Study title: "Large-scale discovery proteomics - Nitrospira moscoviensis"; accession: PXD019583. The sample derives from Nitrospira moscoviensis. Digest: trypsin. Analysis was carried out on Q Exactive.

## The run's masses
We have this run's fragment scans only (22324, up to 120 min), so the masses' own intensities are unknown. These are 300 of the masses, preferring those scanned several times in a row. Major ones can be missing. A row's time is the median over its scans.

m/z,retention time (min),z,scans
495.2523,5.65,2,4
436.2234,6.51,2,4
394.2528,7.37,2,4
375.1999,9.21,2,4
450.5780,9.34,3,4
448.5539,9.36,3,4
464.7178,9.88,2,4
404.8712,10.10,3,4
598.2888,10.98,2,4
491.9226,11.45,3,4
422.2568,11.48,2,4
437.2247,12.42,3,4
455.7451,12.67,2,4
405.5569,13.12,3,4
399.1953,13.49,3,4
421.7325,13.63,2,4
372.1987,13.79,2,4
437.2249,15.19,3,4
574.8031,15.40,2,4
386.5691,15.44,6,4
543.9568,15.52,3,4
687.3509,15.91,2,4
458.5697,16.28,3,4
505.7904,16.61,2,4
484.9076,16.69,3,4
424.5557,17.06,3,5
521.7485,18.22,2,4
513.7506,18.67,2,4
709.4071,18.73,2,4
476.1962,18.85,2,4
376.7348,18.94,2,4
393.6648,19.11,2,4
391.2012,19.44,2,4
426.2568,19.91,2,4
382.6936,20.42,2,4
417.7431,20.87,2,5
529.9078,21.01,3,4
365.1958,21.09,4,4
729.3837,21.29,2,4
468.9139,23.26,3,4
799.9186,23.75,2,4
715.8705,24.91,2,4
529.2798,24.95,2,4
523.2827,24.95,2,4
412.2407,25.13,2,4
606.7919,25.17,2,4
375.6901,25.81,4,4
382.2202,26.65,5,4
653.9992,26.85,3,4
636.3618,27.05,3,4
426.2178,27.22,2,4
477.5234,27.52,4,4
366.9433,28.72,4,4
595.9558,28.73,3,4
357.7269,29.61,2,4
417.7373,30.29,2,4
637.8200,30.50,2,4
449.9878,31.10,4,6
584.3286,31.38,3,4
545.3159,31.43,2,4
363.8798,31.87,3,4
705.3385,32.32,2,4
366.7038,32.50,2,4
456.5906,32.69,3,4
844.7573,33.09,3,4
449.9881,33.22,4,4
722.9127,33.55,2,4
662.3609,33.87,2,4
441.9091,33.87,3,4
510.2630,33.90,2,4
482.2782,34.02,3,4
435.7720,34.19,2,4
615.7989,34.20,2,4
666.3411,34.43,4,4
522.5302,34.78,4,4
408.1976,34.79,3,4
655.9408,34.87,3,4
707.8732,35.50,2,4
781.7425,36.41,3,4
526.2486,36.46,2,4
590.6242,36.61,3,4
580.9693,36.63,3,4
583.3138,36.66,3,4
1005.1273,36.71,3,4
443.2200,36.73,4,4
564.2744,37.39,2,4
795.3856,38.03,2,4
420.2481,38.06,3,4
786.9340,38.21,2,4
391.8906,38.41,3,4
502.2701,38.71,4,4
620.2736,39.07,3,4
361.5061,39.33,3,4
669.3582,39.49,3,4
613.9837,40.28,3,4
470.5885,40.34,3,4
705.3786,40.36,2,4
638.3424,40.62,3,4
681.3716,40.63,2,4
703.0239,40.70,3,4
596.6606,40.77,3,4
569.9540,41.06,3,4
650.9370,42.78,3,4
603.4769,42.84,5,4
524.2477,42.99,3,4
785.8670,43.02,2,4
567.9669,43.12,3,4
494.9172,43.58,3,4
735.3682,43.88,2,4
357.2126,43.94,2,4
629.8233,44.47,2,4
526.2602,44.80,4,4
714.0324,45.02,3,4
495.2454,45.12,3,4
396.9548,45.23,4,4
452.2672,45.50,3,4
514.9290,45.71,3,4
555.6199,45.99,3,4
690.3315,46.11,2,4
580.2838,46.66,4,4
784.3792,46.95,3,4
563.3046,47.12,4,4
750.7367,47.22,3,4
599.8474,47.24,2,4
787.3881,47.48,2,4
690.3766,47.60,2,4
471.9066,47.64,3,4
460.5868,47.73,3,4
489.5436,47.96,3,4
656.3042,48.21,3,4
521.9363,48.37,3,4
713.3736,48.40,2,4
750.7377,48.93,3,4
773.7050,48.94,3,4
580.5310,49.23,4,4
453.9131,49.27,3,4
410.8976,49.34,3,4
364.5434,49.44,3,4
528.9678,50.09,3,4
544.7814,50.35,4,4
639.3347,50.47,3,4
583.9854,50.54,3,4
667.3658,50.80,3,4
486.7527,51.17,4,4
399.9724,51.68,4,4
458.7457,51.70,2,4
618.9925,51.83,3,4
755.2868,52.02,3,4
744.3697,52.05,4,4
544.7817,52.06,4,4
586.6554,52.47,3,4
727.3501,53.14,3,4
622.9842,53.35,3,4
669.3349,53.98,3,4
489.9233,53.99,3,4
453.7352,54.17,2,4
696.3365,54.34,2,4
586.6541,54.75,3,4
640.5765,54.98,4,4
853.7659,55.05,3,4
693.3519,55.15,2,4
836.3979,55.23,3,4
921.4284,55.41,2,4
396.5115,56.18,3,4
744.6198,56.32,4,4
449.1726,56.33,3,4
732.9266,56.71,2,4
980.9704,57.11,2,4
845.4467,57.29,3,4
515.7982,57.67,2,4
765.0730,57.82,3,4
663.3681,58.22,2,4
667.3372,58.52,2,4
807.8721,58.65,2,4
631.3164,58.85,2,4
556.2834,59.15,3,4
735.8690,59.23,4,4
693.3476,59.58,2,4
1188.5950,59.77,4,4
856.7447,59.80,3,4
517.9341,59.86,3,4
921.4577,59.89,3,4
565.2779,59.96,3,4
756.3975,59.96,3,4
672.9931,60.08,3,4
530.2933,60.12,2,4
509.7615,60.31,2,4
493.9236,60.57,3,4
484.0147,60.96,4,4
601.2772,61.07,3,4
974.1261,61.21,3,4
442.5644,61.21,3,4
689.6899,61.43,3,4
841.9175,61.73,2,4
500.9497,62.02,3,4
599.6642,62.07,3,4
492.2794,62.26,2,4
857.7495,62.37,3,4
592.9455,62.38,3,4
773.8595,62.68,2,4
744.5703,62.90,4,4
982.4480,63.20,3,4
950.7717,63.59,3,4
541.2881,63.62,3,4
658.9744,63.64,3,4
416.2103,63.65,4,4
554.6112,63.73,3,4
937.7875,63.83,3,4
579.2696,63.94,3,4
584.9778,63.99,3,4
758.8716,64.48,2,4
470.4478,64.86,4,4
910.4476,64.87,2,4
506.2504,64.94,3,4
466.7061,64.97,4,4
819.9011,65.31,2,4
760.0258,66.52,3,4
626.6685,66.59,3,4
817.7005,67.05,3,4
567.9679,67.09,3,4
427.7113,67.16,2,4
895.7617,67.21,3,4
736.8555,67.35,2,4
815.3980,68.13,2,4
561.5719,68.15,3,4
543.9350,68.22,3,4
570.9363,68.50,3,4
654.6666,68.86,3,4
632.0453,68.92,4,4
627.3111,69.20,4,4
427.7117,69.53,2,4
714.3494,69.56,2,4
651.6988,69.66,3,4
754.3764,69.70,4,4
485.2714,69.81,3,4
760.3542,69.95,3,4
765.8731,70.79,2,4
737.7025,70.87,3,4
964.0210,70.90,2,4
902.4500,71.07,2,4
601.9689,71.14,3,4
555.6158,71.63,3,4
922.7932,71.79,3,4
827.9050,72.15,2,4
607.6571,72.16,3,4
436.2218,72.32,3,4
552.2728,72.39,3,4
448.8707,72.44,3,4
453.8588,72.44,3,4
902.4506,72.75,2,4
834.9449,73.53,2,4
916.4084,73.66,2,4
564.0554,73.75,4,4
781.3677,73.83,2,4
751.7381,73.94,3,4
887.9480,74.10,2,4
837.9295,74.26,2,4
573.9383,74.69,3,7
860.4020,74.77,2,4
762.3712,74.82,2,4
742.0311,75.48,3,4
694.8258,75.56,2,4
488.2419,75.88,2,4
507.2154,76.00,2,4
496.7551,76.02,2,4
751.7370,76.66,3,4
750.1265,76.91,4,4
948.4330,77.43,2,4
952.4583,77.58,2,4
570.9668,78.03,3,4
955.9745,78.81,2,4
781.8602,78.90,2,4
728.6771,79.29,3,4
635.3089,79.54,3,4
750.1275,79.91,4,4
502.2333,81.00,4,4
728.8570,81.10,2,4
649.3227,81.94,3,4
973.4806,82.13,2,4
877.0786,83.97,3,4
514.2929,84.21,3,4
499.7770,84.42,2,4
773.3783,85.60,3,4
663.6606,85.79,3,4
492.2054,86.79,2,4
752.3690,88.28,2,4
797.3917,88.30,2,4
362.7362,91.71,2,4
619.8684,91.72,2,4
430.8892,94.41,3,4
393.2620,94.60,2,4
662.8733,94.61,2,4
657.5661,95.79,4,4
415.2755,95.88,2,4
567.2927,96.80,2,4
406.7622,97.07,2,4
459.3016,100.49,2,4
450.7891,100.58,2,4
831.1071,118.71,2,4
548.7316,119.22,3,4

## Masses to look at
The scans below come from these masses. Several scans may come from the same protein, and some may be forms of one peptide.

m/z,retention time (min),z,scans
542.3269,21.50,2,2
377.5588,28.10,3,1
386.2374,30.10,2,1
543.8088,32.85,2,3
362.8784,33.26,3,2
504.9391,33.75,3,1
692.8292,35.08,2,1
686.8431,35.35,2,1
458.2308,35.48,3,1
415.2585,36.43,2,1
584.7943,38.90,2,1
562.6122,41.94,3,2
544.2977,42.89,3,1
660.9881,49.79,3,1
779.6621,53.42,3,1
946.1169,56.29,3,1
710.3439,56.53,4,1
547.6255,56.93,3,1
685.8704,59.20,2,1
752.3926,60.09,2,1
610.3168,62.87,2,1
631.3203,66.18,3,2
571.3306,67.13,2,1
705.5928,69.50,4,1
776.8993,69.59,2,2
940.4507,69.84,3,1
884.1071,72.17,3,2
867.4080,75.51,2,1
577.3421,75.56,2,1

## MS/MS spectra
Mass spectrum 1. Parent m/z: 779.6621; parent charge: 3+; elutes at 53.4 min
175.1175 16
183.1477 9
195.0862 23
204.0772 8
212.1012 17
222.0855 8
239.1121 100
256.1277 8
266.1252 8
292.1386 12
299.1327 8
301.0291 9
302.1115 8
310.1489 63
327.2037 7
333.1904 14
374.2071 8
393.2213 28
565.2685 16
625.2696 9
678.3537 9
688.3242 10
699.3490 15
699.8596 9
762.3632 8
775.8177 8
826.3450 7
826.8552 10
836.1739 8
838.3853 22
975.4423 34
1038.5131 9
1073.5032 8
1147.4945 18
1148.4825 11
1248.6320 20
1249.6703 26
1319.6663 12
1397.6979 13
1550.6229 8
Proposed peptide: GPNSC(cam)AVTAC(cam)ATGN(deam)HC(cam)IGDAFR
Probability: 0.85
From: 3-oxoacyl-[acyl-carrier-protein] synthase 2 (fabF, A0A0K2G906)
Fragment assignments: 175.1175 y1, 299.1327 int(PNS), 393.2213 y3, 565.2685 y5, 678.3537 y6, 775.8177 y14(2+), 826.3450 y15(2+), 838.3853 y7, 975.4423 y8, 1147.4945 y10, 1550.6229 y14

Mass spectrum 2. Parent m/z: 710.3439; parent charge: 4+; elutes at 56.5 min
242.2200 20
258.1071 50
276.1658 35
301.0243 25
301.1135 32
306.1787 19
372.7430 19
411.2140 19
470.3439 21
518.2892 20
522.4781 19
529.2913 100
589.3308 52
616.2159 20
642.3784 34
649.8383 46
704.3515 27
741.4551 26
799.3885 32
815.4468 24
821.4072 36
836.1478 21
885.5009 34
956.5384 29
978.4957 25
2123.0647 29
Proposed peptide: DAAIGKDQIGYINAHGTSTM(ox)ADAIETR isolated at M+3
Probability: 0.60
From: 3-oxoacyl-[acyl-carrier-protein] synthase 2 (fabF, A0A0K2G906), if the peptide is right
Fragment assignments: 258.1071 b3, 276.1658 y2, 518.2892 y4, 589.3308 y5, 704.3515 y6, 799.3885 b8

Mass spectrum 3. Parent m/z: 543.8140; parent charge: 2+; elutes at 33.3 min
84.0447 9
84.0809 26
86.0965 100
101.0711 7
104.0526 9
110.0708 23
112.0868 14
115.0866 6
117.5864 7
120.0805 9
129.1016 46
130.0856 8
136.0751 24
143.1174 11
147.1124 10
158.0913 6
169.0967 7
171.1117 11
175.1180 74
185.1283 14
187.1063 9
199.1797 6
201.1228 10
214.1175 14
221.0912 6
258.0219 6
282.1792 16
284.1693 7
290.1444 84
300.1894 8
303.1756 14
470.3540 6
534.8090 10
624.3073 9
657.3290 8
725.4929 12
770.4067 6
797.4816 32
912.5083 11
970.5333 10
Proposed peptide: VSLLIRDDR
Probability: 0.98
From: SMP-30/Gluconolactonase/LRE-like region domain-containing protein (NITMOv2_0667, A0A0K2G820)
Fragment assignments: 86.0965 imm(L/I), 112.0868 imm(R-17), 158.0913 y1-17, 169.0967 b2-18, 175.1180 y1, 187.1063 b2, 201.1228 int(SL), 282.1792 b3-18, 290.1444 y2, 300.1894 b3, 534.8090 parent-18(2+), 657.3290 y5-17, 770.4067 y6-17, 797.4816 b7, 912.5083 b8, 970.5333 y8-17

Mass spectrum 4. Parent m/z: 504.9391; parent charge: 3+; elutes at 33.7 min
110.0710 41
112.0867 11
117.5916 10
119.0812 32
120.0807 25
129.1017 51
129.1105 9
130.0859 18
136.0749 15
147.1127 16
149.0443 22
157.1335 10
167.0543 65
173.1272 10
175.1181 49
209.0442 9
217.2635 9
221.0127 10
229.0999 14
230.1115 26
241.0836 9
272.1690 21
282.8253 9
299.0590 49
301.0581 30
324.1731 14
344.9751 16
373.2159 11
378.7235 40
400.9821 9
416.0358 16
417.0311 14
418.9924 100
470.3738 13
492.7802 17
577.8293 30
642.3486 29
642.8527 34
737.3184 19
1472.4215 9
Proposed peptide: TQEAVIDAVGRPTR
Probability: 0.99
From: Threonine synthase (thrC, A0A0K2GD70)
Fragment assignments: 112.0867 imm(R-17), 175.1181 y1, 230.1115 b2, 373.2159 y3, 378.7235 y7(2+), 492.7802 y9(2+), 577.8293 y11(2+), 642.3486 b6

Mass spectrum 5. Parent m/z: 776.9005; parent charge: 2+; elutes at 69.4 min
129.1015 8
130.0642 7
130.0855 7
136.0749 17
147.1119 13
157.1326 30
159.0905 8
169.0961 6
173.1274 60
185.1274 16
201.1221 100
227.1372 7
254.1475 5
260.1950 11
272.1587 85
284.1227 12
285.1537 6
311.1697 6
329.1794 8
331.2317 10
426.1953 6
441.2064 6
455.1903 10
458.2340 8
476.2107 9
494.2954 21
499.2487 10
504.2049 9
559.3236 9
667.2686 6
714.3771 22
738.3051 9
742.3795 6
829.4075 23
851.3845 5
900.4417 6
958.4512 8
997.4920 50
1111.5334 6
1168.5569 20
Proposed peptide: SLAIGNPADGYYALK
Probability: 0.99
From: Threonine synthase (thrC, A0A0K2GD70)
Fragment assignments: 129.1015 y1-18, 130.0855 y1-17, 136.0749 imm(Y), 147.1119 y1, 157.1326 int(LA-28), 169.0961 int(PA), 173.1274 a2, 185.1274 int(LA), 201.1221 b2, 254.1475 b3-18, 260.1950 y2, 272.1587 b3, 284.1227 int(PAD), 285.1537 int(IGN), 331.2317 y3, 455.1903 int(GYYA), 494.2954 y4, 499.2487 y9(2+), 504.2049 int(PADGY), 667.2686 int(PADGYY), 714.3771 y6, 829.4075 y7, 900.4417 y8, 997.4920 y9, 1111.5334 y10, 1168.5569 y11

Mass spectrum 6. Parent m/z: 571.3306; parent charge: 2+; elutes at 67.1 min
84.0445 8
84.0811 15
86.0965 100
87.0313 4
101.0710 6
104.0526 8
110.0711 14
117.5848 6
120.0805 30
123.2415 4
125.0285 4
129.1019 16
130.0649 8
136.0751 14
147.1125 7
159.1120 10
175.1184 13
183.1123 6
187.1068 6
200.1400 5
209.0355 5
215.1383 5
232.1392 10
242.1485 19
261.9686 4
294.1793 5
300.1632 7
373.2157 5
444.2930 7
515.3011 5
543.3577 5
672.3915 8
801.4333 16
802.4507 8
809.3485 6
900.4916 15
Proposed peptide: AGIVEEVLVGR
Probability: 0.99
From: Outer membrane protein assembly factor BamE domain-containing protein (NITMOv2_0246, A0A0K2G6X8)
Fragment assignments: 84.0445 imm(E-18), 86.0965 imm(L/I), 101.0710 a2, 175.1184 y1, 232.1392 y2, 242.1485 b3, 444.2930 y4, 543.3577 y5, 672.3915 y6, 801.4333 y7

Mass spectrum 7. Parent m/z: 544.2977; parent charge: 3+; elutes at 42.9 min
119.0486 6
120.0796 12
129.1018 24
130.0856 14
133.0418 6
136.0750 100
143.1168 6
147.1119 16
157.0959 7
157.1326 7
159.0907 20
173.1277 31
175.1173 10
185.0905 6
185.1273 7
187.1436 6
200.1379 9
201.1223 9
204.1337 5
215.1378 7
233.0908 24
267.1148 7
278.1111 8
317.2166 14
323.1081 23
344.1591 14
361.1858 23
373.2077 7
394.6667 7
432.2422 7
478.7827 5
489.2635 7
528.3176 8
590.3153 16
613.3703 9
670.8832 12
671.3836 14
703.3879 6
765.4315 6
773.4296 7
Proposed peptide: KHEVTVAYITGN(deam)GLK
Probability: 0.98
From: Threonine synthase (thrC, A0A0K2GD70)
Fragment assignments: 129.1018 y1-18, 130.0856 y1-17, 136.0750 imm(Y), 147.1119 y1, 317.2166 y3, 432.2422 y4, 489.2635 y5, 590.3153 y6, 703.3879 y7

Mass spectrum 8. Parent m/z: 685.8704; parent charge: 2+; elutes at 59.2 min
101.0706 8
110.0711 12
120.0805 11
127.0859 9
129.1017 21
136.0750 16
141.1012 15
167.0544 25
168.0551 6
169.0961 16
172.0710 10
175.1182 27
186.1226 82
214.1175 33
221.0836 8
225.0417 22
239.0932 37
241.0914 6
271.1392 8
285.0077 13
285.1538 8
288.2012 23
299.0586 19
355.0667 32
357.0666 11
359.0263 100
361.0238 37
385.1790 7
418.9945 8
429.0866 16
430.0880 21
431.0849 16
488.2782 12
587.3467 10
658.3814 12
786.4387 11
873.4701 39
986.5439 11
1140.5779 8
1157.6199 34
Proposed peptide: NVGNLSQAVAEIR
Probability: 0.99
From: Demethylmenaquinone methyltransferase (ubiE, A0A0K2G7J7)
Fragment assignments: 101.0706 imm(Q), 175.1182 y1, 186.1226 a2, 214.1175 b2, 271.1392 b3, 285.1538 int(GNL), 288.2012 y2, 385.1790 b4, 488.2782 y4, 587.3467 y5, 658.3814 y6, 786.4387 y7, 873.4701 y8, 986.5439 y9, 1140.5779 y11-17, 1157.6199 y11

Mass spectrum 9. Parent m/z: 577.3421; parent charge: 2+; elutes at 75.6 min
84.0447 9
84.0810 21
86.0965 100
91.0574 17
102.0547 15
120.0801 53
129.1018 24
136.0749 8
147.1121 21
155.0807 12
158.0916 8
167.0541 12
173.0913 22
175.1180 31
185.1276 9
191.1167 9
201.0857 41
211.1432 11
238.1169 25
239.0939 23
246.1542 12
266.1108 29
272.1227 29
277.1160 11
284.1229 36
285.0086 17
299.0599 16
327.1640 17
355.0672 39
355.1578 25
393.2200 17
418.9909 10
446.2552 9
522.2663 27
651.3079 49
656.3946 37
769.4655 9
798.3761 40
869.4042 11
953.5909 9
Proposed peptide: AEALLPLLEGK
Probability: 0.99
From: HEAT repeat domain-containing protein (NITMOv2_2409, A0A0K2GD76)
Fragment assignments: 84.0447 imm(E-18), 84.0810 imm(K-17), 86.0965 imm(L/I), 102.0547 imm(E), 129.1018 y1-18, 147.1121 y1, 173.0913 a2, 201.0857 b2, 272.1227 b3, 446.2552 y4, 656.3946 y6, 953.5909 y9

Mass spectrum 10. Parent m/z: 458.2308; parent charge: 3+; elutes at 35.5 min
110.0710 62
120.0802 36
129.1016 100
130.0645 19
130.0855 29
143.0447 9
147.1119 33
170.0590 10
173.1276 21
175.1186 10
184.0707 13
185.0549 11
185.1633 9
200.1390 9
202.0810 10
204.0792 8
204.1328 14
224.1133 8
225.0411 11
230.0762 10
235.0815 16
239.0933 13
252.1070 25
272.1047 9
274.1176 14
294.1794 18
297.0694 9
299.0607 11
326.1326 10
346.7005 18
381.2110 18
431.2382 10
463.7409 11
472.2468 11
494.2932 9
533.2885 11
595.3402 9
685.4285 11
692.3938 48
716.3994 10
Proposed peptide: NDTVNHPTLSFK
Probability: 0.99
From: Threonine synthase (thrC, A0A0K2GD70)
Fragment assignments: 110.0710 imm(H), 120.0802 imm(F), 129.1016 y1-18, 130.0855 y1-17, 147.1119 y1, 202.0810 a2, 224.1133 int(NH-28), 230.0762 b2, 252.1070 int(NH), 294.1794 y2, 346.7005 y6(2+), 381.2110 y3, 463.7409 y8-17(2+), 472.2468 y8(2+), 494.2932 y4, 595.3402 y5, 692.3938 y6

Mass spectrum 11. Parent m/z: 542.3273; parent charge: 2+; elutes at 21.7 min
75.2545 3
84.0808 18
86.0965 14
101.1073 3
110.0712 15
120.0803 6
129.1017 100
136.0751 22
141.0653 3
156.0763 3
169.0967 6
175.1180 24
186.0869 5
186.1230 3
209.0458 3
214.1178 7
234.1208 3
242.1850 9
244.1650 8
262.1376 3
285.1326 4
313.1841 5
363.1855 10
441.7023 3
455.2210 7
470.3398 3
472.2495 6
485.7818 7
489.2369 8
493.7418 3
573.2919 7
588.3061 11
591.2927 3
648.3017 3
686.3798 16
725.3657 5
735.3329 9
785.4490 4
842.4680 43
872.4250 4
Proposed peptide: LKGVLTPAER
Probability: 0.99
From: Na+-translocating membrane potential-generating system MpsC domain-containing protein (NITMOv2_4852, A0A0K2GJU0)
Fragment assignments: 84.0808 imm(K-17), 86.0965 imm(L/I), 101.1073 imm(K), 175.1180 y1, 242.1850 b2, 455.2210 y4-17, 472.2495 y4, 485.7818 y9(2+), 573.2919 y5, 686.3798 y6, 785.4490 y7, 842.4680 y8

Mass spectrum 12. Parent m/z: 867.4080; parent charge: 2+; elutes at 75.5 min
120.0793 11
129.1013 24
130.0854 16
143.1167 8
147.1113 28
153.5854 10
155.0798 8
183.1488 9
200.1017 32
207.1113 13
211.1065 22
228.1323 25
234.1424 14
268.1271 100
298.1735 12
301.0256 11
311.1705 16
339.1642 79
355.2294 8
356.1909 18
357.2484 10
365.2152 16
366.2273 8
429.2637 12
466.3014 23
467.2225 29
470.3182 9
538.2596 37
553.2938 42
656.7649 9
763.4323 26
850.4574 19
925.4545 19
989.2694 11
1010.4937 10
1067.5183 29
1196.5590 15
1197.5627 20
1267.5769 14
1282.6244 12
Proposed peptide: unidentified

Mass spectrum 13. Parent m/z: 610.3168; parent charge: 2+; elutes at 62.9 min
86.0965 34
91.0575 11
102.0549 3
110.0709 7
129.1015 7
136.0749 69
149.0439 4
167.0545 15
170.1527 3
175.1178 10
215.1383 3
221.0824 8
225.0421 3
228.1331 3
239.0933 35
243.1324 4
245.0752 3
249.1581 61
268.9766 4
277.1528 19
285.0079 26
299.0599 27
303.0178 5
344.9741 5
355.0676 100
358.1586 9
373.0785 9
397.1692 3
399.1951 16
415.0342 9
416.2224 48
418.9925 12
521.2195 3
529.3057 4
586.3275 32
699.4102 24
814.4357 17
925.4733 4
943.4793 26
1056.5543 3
Proposed peptide: YLEDLGIPGSR
Probability: 0.99
From: Peptidoglycan-associated lipoprotein (pal, A0A0K2GHI1)
Fragment assignments: 86.0965 imm(L/I), 102.0549 imm(E), 136.0749 imm(Y), 175.1178 y1, 215.1383 int(LE-28), 243.1324 int(LE), 245.0752 int(ED), 249.1581 a2, 277.1528 b2, 358.1586 int(LED), 399.1951 y4-17, 416.2224 y4, 521.2195 b4, 529.3057 y5, 586.3275 y6, 699.4102 y7, 814.4357 y8, 925.4733 y9-18, 943.4793 y9, 1056.5543 y10

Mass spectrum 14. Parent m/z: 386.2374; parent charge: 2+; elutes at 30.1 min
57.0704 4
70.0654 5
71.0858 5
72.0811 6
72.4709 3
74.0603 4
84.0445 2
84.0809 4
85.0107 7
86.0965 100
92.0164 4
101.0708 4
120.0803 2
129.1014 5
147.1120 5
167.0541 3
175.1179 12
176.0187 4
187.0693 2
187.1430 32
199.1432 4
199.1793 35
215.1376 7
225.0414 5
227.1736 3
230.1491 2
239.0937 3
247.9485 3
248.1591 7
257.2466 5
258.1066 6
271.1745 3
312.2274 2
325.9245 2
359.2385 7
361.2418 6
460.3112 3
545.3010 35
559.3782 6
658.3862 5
Proposed peptide: LLGEAIR
Probability: 0.55
Competing matches: LIGEALR (confidence 0.35)
From: Ribose-phosphate pyrophosphokinase (prsA, A0A0K2G8Y7)
Fragment assignments (best match): 84.0445 imm(E-18), 86.0965 imm(L/I), 175.1179 y1, 187.0693 int(GE), 199.1793 a2, 227.1736 b2, 258.1066 int(GEA), 271.1745 y2-17, 359.2385 y3, 545.3010 y5, 658.3862 y6

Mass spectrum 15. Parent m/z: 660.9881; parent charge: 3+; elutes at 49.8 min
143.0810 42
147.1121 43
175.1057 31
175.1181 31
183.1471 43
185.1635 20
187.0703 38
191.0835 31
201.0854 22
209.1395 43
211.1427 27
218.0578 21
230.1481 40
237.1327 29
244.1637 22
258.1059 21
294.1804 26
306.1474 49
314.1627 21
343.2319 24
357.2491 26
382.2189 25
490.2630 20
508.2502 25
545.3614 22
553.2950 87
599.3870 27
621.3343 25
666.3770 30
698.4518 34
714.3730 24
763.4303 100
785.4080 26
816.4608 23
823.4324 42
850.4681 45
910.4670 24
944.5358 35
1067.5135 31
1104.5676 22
Proposed peptide: TKIN(deam)GAQAEGC(cam)SPISTAFK
Probability: 0.90
Competing matches: TKINGAQ(deam)AEGC(cam)SPISTAFK (confidence 0.05)
From: Threonine synthase (thrC, A0A0K2GD70)
Fragment assignments (best match): 147.1121 y1, 230.1481 b2, 258.1059 int(AEG), 294.1804 y2, 343.2319 b3, 382.2189 y7(2+), 553.2950 y5, 666.3770 y6, 714.3730 b7, 763.4303 y7, 785.4080 b8, 850.4681 y8, 1067.5135 y10

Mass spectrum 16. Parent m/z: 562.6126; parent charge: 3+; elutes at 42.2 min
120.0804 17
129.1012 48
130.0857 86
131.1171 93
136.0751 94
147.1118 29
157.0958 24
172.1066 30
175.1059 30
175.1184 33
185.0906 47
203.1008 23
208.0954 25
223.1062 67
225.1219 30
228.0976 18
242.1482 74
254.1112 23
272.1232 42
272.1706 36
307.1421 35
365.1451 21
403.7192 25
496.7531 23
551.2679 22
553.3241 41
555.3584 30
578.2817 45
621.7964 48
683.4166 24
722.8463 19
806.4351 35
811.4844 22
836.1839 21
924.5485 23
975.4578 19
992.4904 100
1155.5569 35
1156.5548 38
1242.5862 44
Proposed peptide: IQTTSYGEVRPFC(cam)K
Probability: 0.99
From: Peptidoglycan-associated lipoprotein (pal, A0A0K2GHI1)
Fragment assignments: 120.0804 imm(F), 129.1012 y1-18, 130.0857 y1-17, 136.0751 imm(Y), 147.1118 y1, 175.1059 int(TT-28), 185.0906 int(TT-18), 203.1008 int(TT), 225.1219 b2-17, 242.1482 b2, 307.1421 y2, 403.7192 y6(2+), 496.7531 y8(2+), 551.2679 y4, 578.2817 y9(2+), 621.7964 y10(2+), 722.8463 y12(2+), 806.4351 y6, 975.4578 y8-17, 992.4904 y8, 1155.5569 y9, 1156.5548 y9 M+1, 1242.5862 y10

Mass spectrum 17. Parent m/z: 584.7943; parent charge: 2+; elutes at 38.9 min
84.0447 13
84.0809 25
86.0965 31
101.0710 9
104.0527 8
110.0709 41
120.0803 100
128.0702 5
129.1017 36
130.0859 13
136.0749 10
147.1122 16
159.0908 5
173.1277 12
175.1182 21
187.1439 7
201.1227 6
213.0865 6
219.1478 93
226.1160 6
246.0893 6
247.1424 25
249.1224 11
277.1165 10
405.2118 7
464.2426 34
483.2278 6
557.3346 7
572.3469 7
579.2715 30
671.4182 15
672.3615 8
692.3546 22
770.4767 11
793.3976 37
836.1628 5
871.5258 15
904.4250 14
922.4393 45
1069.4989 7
Proposed peptide: VFETLDTTSR
Probability: 0.99
From: GTPase HflX (hflX, A0A0K2GCC3)
Fragment assignments: 84.0447 imm(E-18), 86.0965 imm(L/I), 120.0803 imm(F), 175.1182 y1, 219.1478 a2, 247.1424 b2, 249.1224 int(FE-28), 277.1165 int(FE), 464.2426 y4, 579.2715 y5, 692.3546 y6, 793.3976 y7, 904.4250 y8-18, 922.4393 y8, 1069.4989 y9

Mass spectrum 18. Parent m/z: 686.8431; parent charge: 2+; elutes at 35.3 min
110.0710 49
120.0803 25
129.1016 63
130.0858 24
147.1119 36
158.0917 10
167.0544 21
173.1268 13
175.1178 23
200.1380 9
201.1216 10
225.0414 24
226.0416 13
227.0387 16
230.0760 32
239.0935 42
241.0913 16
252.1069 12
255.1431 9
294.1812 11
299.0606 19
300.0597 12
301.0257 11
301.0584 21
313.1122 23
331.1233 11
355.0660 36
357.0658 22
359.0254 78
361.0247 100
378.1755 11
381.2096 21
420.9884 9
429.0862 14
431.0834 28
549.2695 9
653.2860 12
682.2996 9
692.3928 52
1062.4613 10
The same neutral mass as scan 10, at another charge and at about the same time. Recurring here: that scan's b2, y1, y2, y3 and y6.
Proposed peptide: NDTVNHPTLSFK
Probability: 0.99
From: Threonine synthase (thrC, A0A0K2GD70)
Fragment assignments: 110.0710 imm(H), 120.0803 imm(F), 129.1016 y1-18, 130.0858 y1-17, 147.1119 y1, 230.0760 b2, 294.1812 y2, 313.1122 b3-18, 331.1233 b3, 381.2096 y3, 692.3928 y6

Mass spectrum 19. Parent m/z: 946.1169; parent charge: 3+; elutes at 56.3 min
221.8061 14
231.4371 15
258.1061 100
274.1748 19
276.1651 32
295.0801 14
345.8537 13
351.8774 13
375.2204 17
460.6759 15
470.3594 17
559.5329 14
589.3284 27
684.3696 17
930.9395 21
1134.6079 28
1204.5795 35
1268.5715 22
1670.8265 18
Proposed peptide: DAAIGKDQIGYINAHGTSTM(ox)ADAIETR isolated at M+1
Probability: 0.50
Competing matches: DAAIGKDQIGYIN(deam)AHGTSTM(ox)ADAIETR (confidence 0.10)
From: 3-oxoacyl-[acyl-carrier-protein] synthase 2 (fabF, A0A0K2G906), if the peptide is right
Fragment assignments (best match): 258.1061 b3, 276.1651 y2, 589.3284 y5, 1204.5795 y22(2+), 1268.5715 y12

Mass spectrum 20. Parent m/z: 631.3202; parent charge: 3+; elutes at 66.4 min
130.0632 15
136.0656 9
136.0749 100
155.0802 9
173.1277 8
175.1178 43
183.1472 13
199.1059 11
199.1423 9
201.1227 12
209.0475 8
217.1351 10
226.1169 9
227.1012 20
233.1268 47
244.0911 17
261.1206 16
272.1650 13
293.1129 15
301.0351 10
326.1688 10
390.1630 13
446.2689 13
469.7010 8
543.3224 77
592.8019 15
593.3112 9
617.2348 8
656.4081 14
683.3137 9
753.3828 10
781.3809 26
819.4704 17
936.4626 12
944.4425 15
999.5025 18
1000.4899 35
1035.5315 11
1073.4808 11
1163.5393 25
Proposed peptide: VAHDTTGVYEYLPASIR
Probability: 0.90
From: Demethylmenaquinone methyltransferase (ubiE, A0A0K2G7J7)
Fragment assignments: 136.0749 imm(Y), 173.1277 int(SI-28), 175.1178 y1, 201.1227 int(SI), 272.1650 y5(2+), 293.1129 int(YE), 446.2689 y4, 543.3224 y5, 656.4081 y6, 753.3828 a8, 781.3809 b8, 819.4704 y7, 944.4425 b9, 1073.4808 b10

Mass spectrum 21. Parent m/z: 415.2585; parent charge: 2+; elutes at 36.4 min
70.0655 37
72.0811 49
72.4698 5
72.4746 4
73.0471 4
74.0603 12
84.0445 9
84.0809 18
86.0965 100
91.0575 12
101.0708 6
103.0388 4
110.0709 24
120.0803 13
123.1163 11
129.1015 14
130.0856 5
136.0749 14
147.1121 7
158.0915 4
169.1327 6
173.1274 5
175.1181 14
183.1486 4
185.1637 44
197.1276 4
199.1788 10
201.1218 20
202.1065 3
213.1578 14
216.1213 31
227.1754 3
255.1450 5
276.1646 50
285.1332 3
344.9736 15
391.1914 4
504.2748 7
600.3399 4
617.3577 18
Proposed peptide: VIILDTR
Probability: 0.98
From: 3-deoxy-D-manno-octulosonic acid transferase (waaA, A0A0K2GG61)
Fragment assignments: 72.0811 imm(V), 74.0603 imm(T), 86.0965 imm(L/I), 158.0915 y1-17, 175.1181 y1, 185.1637 a2, 199.1788 int(II-28), 213.1578 b2, 227.1754 int(II), 276.1646 y2, 391.1914 y3, 504.2748 y4, 617.3577 y5

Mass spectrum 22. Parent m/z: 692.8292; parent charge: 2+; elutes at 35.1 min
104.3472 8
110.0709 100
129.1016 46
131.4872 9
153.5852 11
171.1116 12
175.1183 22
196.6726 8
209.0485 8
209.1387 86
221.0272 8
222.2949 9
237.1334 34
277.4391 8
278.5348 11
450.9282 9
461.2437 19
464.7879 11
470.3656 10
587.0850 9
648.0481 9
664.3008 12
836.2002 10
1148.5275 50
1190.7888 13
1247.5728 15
Proposed peptide: HVDAWLSDQSAR
Probability: 0.90
From: 3-deoxy-D-manno-octulosonic acid transferase (waaA, A0A0K2GG61)
Fragment assignments: 110.0709 imm(H), 175.1183 y1, 209.1387 a2, 237.1334 b2, 461.2437 y4, 1148.5275 y10

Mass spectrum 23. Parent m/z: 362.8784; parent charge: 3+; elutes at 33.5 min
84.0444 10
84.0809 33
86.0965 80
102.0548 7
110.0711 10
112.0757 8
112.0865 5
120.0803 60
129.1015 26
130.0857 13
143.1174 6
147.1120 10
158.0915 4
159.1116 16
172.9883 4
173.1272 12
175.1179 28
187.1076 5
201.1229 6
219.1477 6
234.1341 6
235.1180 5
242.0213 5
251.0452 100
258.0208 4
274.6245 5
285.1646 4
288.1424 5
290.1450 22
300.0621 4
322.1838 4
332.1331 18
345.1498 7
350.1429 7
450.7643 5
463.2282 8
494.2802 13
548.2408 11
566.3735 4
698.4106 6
Same neutral mass as scan 3, at another charge and at about the same time. Shared peaks include scan 3's b2, y1 and y2.
Proposed peptide: VSLLIRDDR
Probability: 0.95
From: SMP-30/Gluconolactonase/LRE-like region domain-containing protein (NITMOv2_0667, A0A0K2G820)
Fragment assignments: 86.0965 imm(L/I), 112.0865 imm(R-17), 158.0915 y1-17, 159.1116 a2, 175.1179 y1, 187.1076 b2, 290.1450 y2, 450.7643 y7(2+), 494.2802 y8(2+)

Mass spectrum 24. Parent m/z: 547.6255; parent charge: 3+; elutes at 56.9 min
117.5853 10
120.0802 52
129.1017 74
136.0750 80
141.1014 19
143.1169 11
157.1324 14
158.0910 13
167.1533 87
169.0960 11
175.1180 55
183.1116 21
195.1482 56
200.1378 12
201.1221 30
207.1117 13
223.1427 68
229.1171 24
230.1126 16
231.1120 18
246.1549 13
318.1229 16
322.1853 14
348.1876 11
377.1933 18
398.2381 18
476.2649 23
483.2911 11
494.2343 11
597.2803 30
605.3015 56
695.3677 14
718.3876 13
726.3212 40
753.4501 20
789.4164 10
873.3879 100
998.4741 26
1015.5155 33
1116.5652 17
Proposed peptide: LDPAKTPEAIEVMAR
Probability: 0.99
From: HEAT repeat domain-containing protein (NITMOv2_2409, A0A0K2GD76)
Fragment assignments: 158.0910 y1-17, 175.1180 y1, 201.1221 a2, 229.1171 b2, 246.1549 y2, 377.1933 y3, 398.2381 int(PAKT), 476.2649 y4, 605.3015 y5, 718.3876 y6, 789.4164 y7, 1015.5155 y9, 1116.5652 y10

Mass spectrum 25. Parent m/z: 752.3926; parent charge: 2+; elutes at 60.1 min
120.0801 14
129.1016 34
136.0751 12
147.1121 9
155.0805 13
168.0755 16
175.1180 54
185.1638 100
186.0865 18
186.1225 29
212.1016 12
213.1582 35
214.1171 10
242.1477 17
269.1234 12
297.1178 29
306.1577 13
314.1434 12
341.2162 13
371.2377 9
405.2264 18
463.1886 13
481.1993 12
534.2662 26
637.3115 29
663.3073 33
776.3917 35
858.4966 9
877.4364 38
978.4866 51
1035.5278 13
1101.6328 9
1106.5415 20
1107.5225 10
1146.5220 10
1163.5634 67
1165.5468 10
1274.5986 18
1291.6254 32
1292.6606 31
Proposed peptide: VIQGQTTLEEVMR
Probability: 0.99
From: protein-secreting ATPase (gspE, A0A0K2GD48)
Fragment assignments: 175.1180 y1, 185.1638 a2, 186.0865 int(QG), 213.1582 b2, 242.1477 int(IQ), 306.1577 y2, 314.1434 int(QGQ), 341.2162 b3, 405.2264 y3, 534.2662 y4, 637.3115 y11-18(2+), 663.3073 y5, 776.3917 y6, 877.4364 y7, 978.4866 y8, 1106.5415 y9, 1163.5634 y10, 1274.5986 y11-17, 1291.6254 y11

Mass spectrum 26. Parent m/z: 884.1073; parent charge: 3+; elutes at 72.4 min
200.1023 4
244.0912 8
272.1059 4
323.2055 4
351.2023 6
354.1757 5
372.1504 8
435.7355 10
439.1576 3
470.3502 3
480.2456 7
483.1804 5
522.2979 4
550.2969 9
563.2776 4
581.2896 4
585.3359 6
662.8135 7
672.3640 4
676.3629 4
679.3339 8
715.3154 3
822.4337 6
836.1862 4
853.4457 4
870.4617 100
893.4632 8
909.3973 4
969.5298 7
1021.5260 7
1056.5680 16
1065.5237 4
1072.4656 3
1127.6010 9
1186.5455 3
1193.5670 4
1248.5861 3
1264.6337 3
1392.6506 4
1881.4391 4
Proposed peptide: AGAPGPVETIQQDQMASVPTSPAIER
Probability: 0.99
From: Peptidoglycan-associated lipoprotein (pal, A0A0K2GHI1)
Fragment assignments: 200.1023 b3, 244.0912 int(QD), 351.2023 int(PGPV), 354.1757 b5, 372.1504 int(QQD), 435.7355 y8(2+), 480.2456 int(PGPVE), 522.2979 a7, 550.2969 b7, 581.2896 int(PGPVET), 585.3359 y5, 672.3640 y6, 679.3339 b8, 853.4457 y8-17, 870.4617 y8, 893.4632 b10, 969.5298 y9, 1021.5260 b11, 1056.5680 y10, 1127.6010 y11, 1392.6506 b14

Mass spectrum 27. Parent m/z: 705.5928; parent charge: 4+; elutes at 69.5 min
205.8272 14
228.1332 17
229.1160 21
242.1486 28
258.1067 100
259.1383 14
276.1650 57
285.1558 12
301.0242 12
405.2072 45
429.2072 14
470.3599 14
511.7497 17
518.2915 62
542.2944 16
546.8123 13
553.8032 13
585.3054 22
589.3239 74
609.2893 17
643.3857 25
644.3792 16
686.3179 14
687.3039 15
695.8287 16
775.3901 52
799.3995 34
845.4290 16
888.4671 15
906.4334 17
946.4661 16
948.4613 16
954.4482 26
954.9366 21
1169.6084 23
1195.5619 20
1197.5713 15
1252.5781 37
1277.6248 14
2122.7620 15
Proposed peptide: DAAIGKDQIGYINAHGTSTMADAIETR
Probability: 0.90
From: 3-oxoacyl-[acyl-carrier-protein] synthase 2 (fabF, A0A0K2G906)
Fragment assignments: 228.1332 int(IN), 242.1486 int(QI), 258.1067 b3, 259.1383 y2-17, 276.1650 y2, 405.2072 y3, 429.2072 int(GKDQ), 518.2915 y4, 589.3239 y5, 686.3179 y13-18(2+), 775.3901 y7, 799.3995 b8, 906.4334 y8, 948.4613 b19-18(2+), 954.4482 y18(2+), 1195.5619 y11, 1252.5781 y12

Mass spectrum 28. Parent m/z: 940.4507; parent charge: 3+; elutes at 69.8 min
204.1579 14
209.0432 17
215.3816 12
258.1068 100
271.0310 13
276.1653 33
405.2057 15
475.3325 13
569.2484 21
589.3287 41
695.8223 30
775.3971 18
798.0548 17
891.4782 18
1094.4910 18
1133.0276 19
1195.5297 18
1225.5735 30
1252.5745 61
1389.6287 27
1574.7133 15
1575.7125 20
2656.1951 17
The same neutral mass as scan 27, in a different charge state and at about the same time. Shared peaks include that scan's b3, y2, y3, y5, y7 and y12.
Proposed peptide: DAAIGKDQIGYINAHGTSTMADAIETR
Probability: 0.90
From: 3-oxoacyl-[acyl-carrier-protein] synthase 2 (fabF, A0A0K2G906)
Fragment assignments: 258.1068 b3, 276.1653 y2, 405.2057 y3, 589.3287 y5, 775.3971 y7, 1252.5745 y12, 1389.6287 y13, 1574.7133 y15, 1575.7125 y15 M+1

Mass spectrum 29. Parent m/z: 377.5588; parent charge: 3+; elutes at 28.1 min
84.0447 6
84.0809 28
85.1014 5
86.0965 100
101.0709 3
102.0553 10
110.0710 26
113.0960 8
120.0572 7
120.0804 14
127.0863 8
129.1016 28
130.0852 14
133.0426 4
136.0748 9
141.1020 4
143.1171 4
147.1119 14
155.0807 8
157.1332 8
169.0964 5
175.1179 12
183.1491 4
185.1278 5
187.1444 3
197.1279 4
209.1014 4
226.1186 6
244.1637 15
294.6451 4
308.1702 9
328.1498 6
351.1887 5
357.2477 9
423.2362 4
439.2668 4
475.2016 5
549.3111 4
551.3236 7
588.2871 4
Proposed peptide: LAGPAGIAVHPK
Probability: 0.90
From: SMP-30/Gluconolactonase/LRE-like region domain-containing protein (NITMOv2_0667, A0A0K2G820)
Fragment assignments: 84.0809 imm(K-17), 86.0965 imm(L/I), 110.0710 imm(H), 127.0863 int(GP-28), 129.1016 y1-18, 130.0852 y1-17, 141.1020 int(PA-28), 147.1119 y1, 155.0807 int(GP), 157.1332 a2, 169.0964 int(PA), 185.1278 b2, 226.1186 int(AGP), 244.1637 y2, 308.1702 int(AVH), 551.3236 y5

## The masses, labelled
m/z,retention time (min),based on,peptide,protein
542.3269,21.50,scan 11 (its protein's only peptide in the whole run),LKGVLTPAER,Na+-translocating membrane potential-generating system MpsC domain-containing protein (A0A0K2GJU0) (rests on one peptide)
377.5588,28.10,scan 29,LAGPAGIAVHPK,SMP-30/Gluconolactonase/LRE-like region domain-containing protein (A0A0K2G820)
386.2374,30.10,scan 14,LLGEAIR (I or L uncertain),prsA
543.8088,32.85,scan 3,VSLLIRDDR,SMP-30/Gluconolactonase/LRE-like region domain-containing protein (A0A0K2G820)
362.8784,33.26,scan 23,VSLLIRDDR,SMP-30/Gluconolactonase/LRE-like region domain-containing protein (A0A0K2G820)
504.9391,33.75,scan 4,TQEAVIDAVGRPTR,thrC
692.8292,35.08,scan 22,HVDAWLSDQSAR,waaA
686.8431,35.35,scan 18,NDTVNHPTLSFK,thrC
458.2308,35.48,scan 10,NDTVNHPTLSFK,thrC
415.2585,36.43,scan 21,VIILDTR,waaA
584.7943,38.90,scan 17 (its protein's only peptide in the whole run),VFETLDTTSR,hflX (rests on one peptide)
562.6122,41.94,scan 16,IQTTSYGEVRPFC(cam)K,pal
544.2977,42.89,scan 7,KHEVTVAYITGN(deam)GLK,thrC
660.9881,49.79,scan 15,TKIN(deam)GAQAEGC(cam)SPISTAFK (site uncertain),thrC
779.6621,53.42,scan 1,GPNSC(cam)AVTAC(cam)ATGN(deam)HC(cam)IGDAFR,fabF
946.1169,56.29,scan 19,DAAIGKDQIGYINAHGTSTM(ox)ADAIETR isolated at M+1 (only a guess),"fabF, if the peptide is right"
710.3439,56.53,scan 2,DAAIGKDQIGYINAHGTSTM(ox)ADAIETR isolated at M+3 (uncertain),"fabF, if the peptide is right"
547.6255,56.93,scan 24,LDPAKTPEAIEVMAR,HEAT repeat domain-containing protein (A0A0K2GD76)
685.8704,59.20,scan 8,NVGNLSQAVAEIR,ubiE
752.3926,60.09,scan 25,VIQGQTTLEEVMR,gspE
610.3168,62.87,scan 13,YLEDLGIPGSR,pal
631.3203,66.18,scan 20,VAHDTTGVYEYLPASIR,ubiE
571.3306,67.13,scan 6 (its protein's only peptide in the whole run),AGIVEEVLVGR,Outer membrane protein assembly factor BamE domain-containing protein (A0A0K2G6X8) (rests on one peptide)
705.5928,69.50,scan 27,DAAIGKDQIGYINAHGTSTMADAIETR,fabF
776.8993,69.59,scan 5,SLAIGNPADGYYALK,thrC
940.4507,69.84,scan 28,DAAIGKDQIGYINAHGTSTMADAIETR,fabF
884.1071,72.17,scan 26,AGAPGPVETIQQDQMASVPTSPAIER,pal
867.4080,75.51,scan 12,not assigned,-
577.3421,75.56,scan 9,AEALLPLLEGK,HEAT repeat domain-containing protein (A0A0K2GD76)

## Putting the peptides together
- Scans 1, 27 and 28: 2 peptides of 3-oxoacyl-[acyl-carrier-protein] synthase 2 (fabF, A0A0K2G906). These scans cover residues 158-179 and 293-319 of its 416 residues. Scans 2 and 19 may belong here too.
- Scans 3, 23 and 29: 2 peptides of SMP-30/Gluconolactonase/LRE-like region domain-containing protein (NITMOv2_0667, A0A0K2G820). These scans cover residues 187-207 of its 348 residues.
- Scans 4, 5, 7, 10, 15 and 18: 5 peptides of Threonine synthase (thrC, A0A0K2GD70). These scans cover residues 99-110, 263-281, 298-312 and 366-394 of its 416 residues.
- Scans 8 and 20: 2 peptides of Demethylmenaquinone methyltransferase (ubiE, A0A0K2G7J7). These scans cover residues 152-164 and 205-221 of its 258 residues.
- Scans 9 and 24: 2 peptides of HEAT repeat domain-containing protein (NITMOv2_2409, A0A0K2GD76). These scans cover residues 69-79 and 154-168 of its 264 residues.
- Scans 13, 16 and 26: 3 peptides of Peptidoglycan-associated lipoprotein (pal, A0A0K2GHI1). These scans cover residues 45-70 and 191-215 of its 233 residues.
- Scans 21 and 22: 2 peptides of 3-deoxy-D-manno-octulosonic acid transferase (waaA, A0A0K2GG61). These scans cover residues 328-334 and 405-416 of its 467 residues.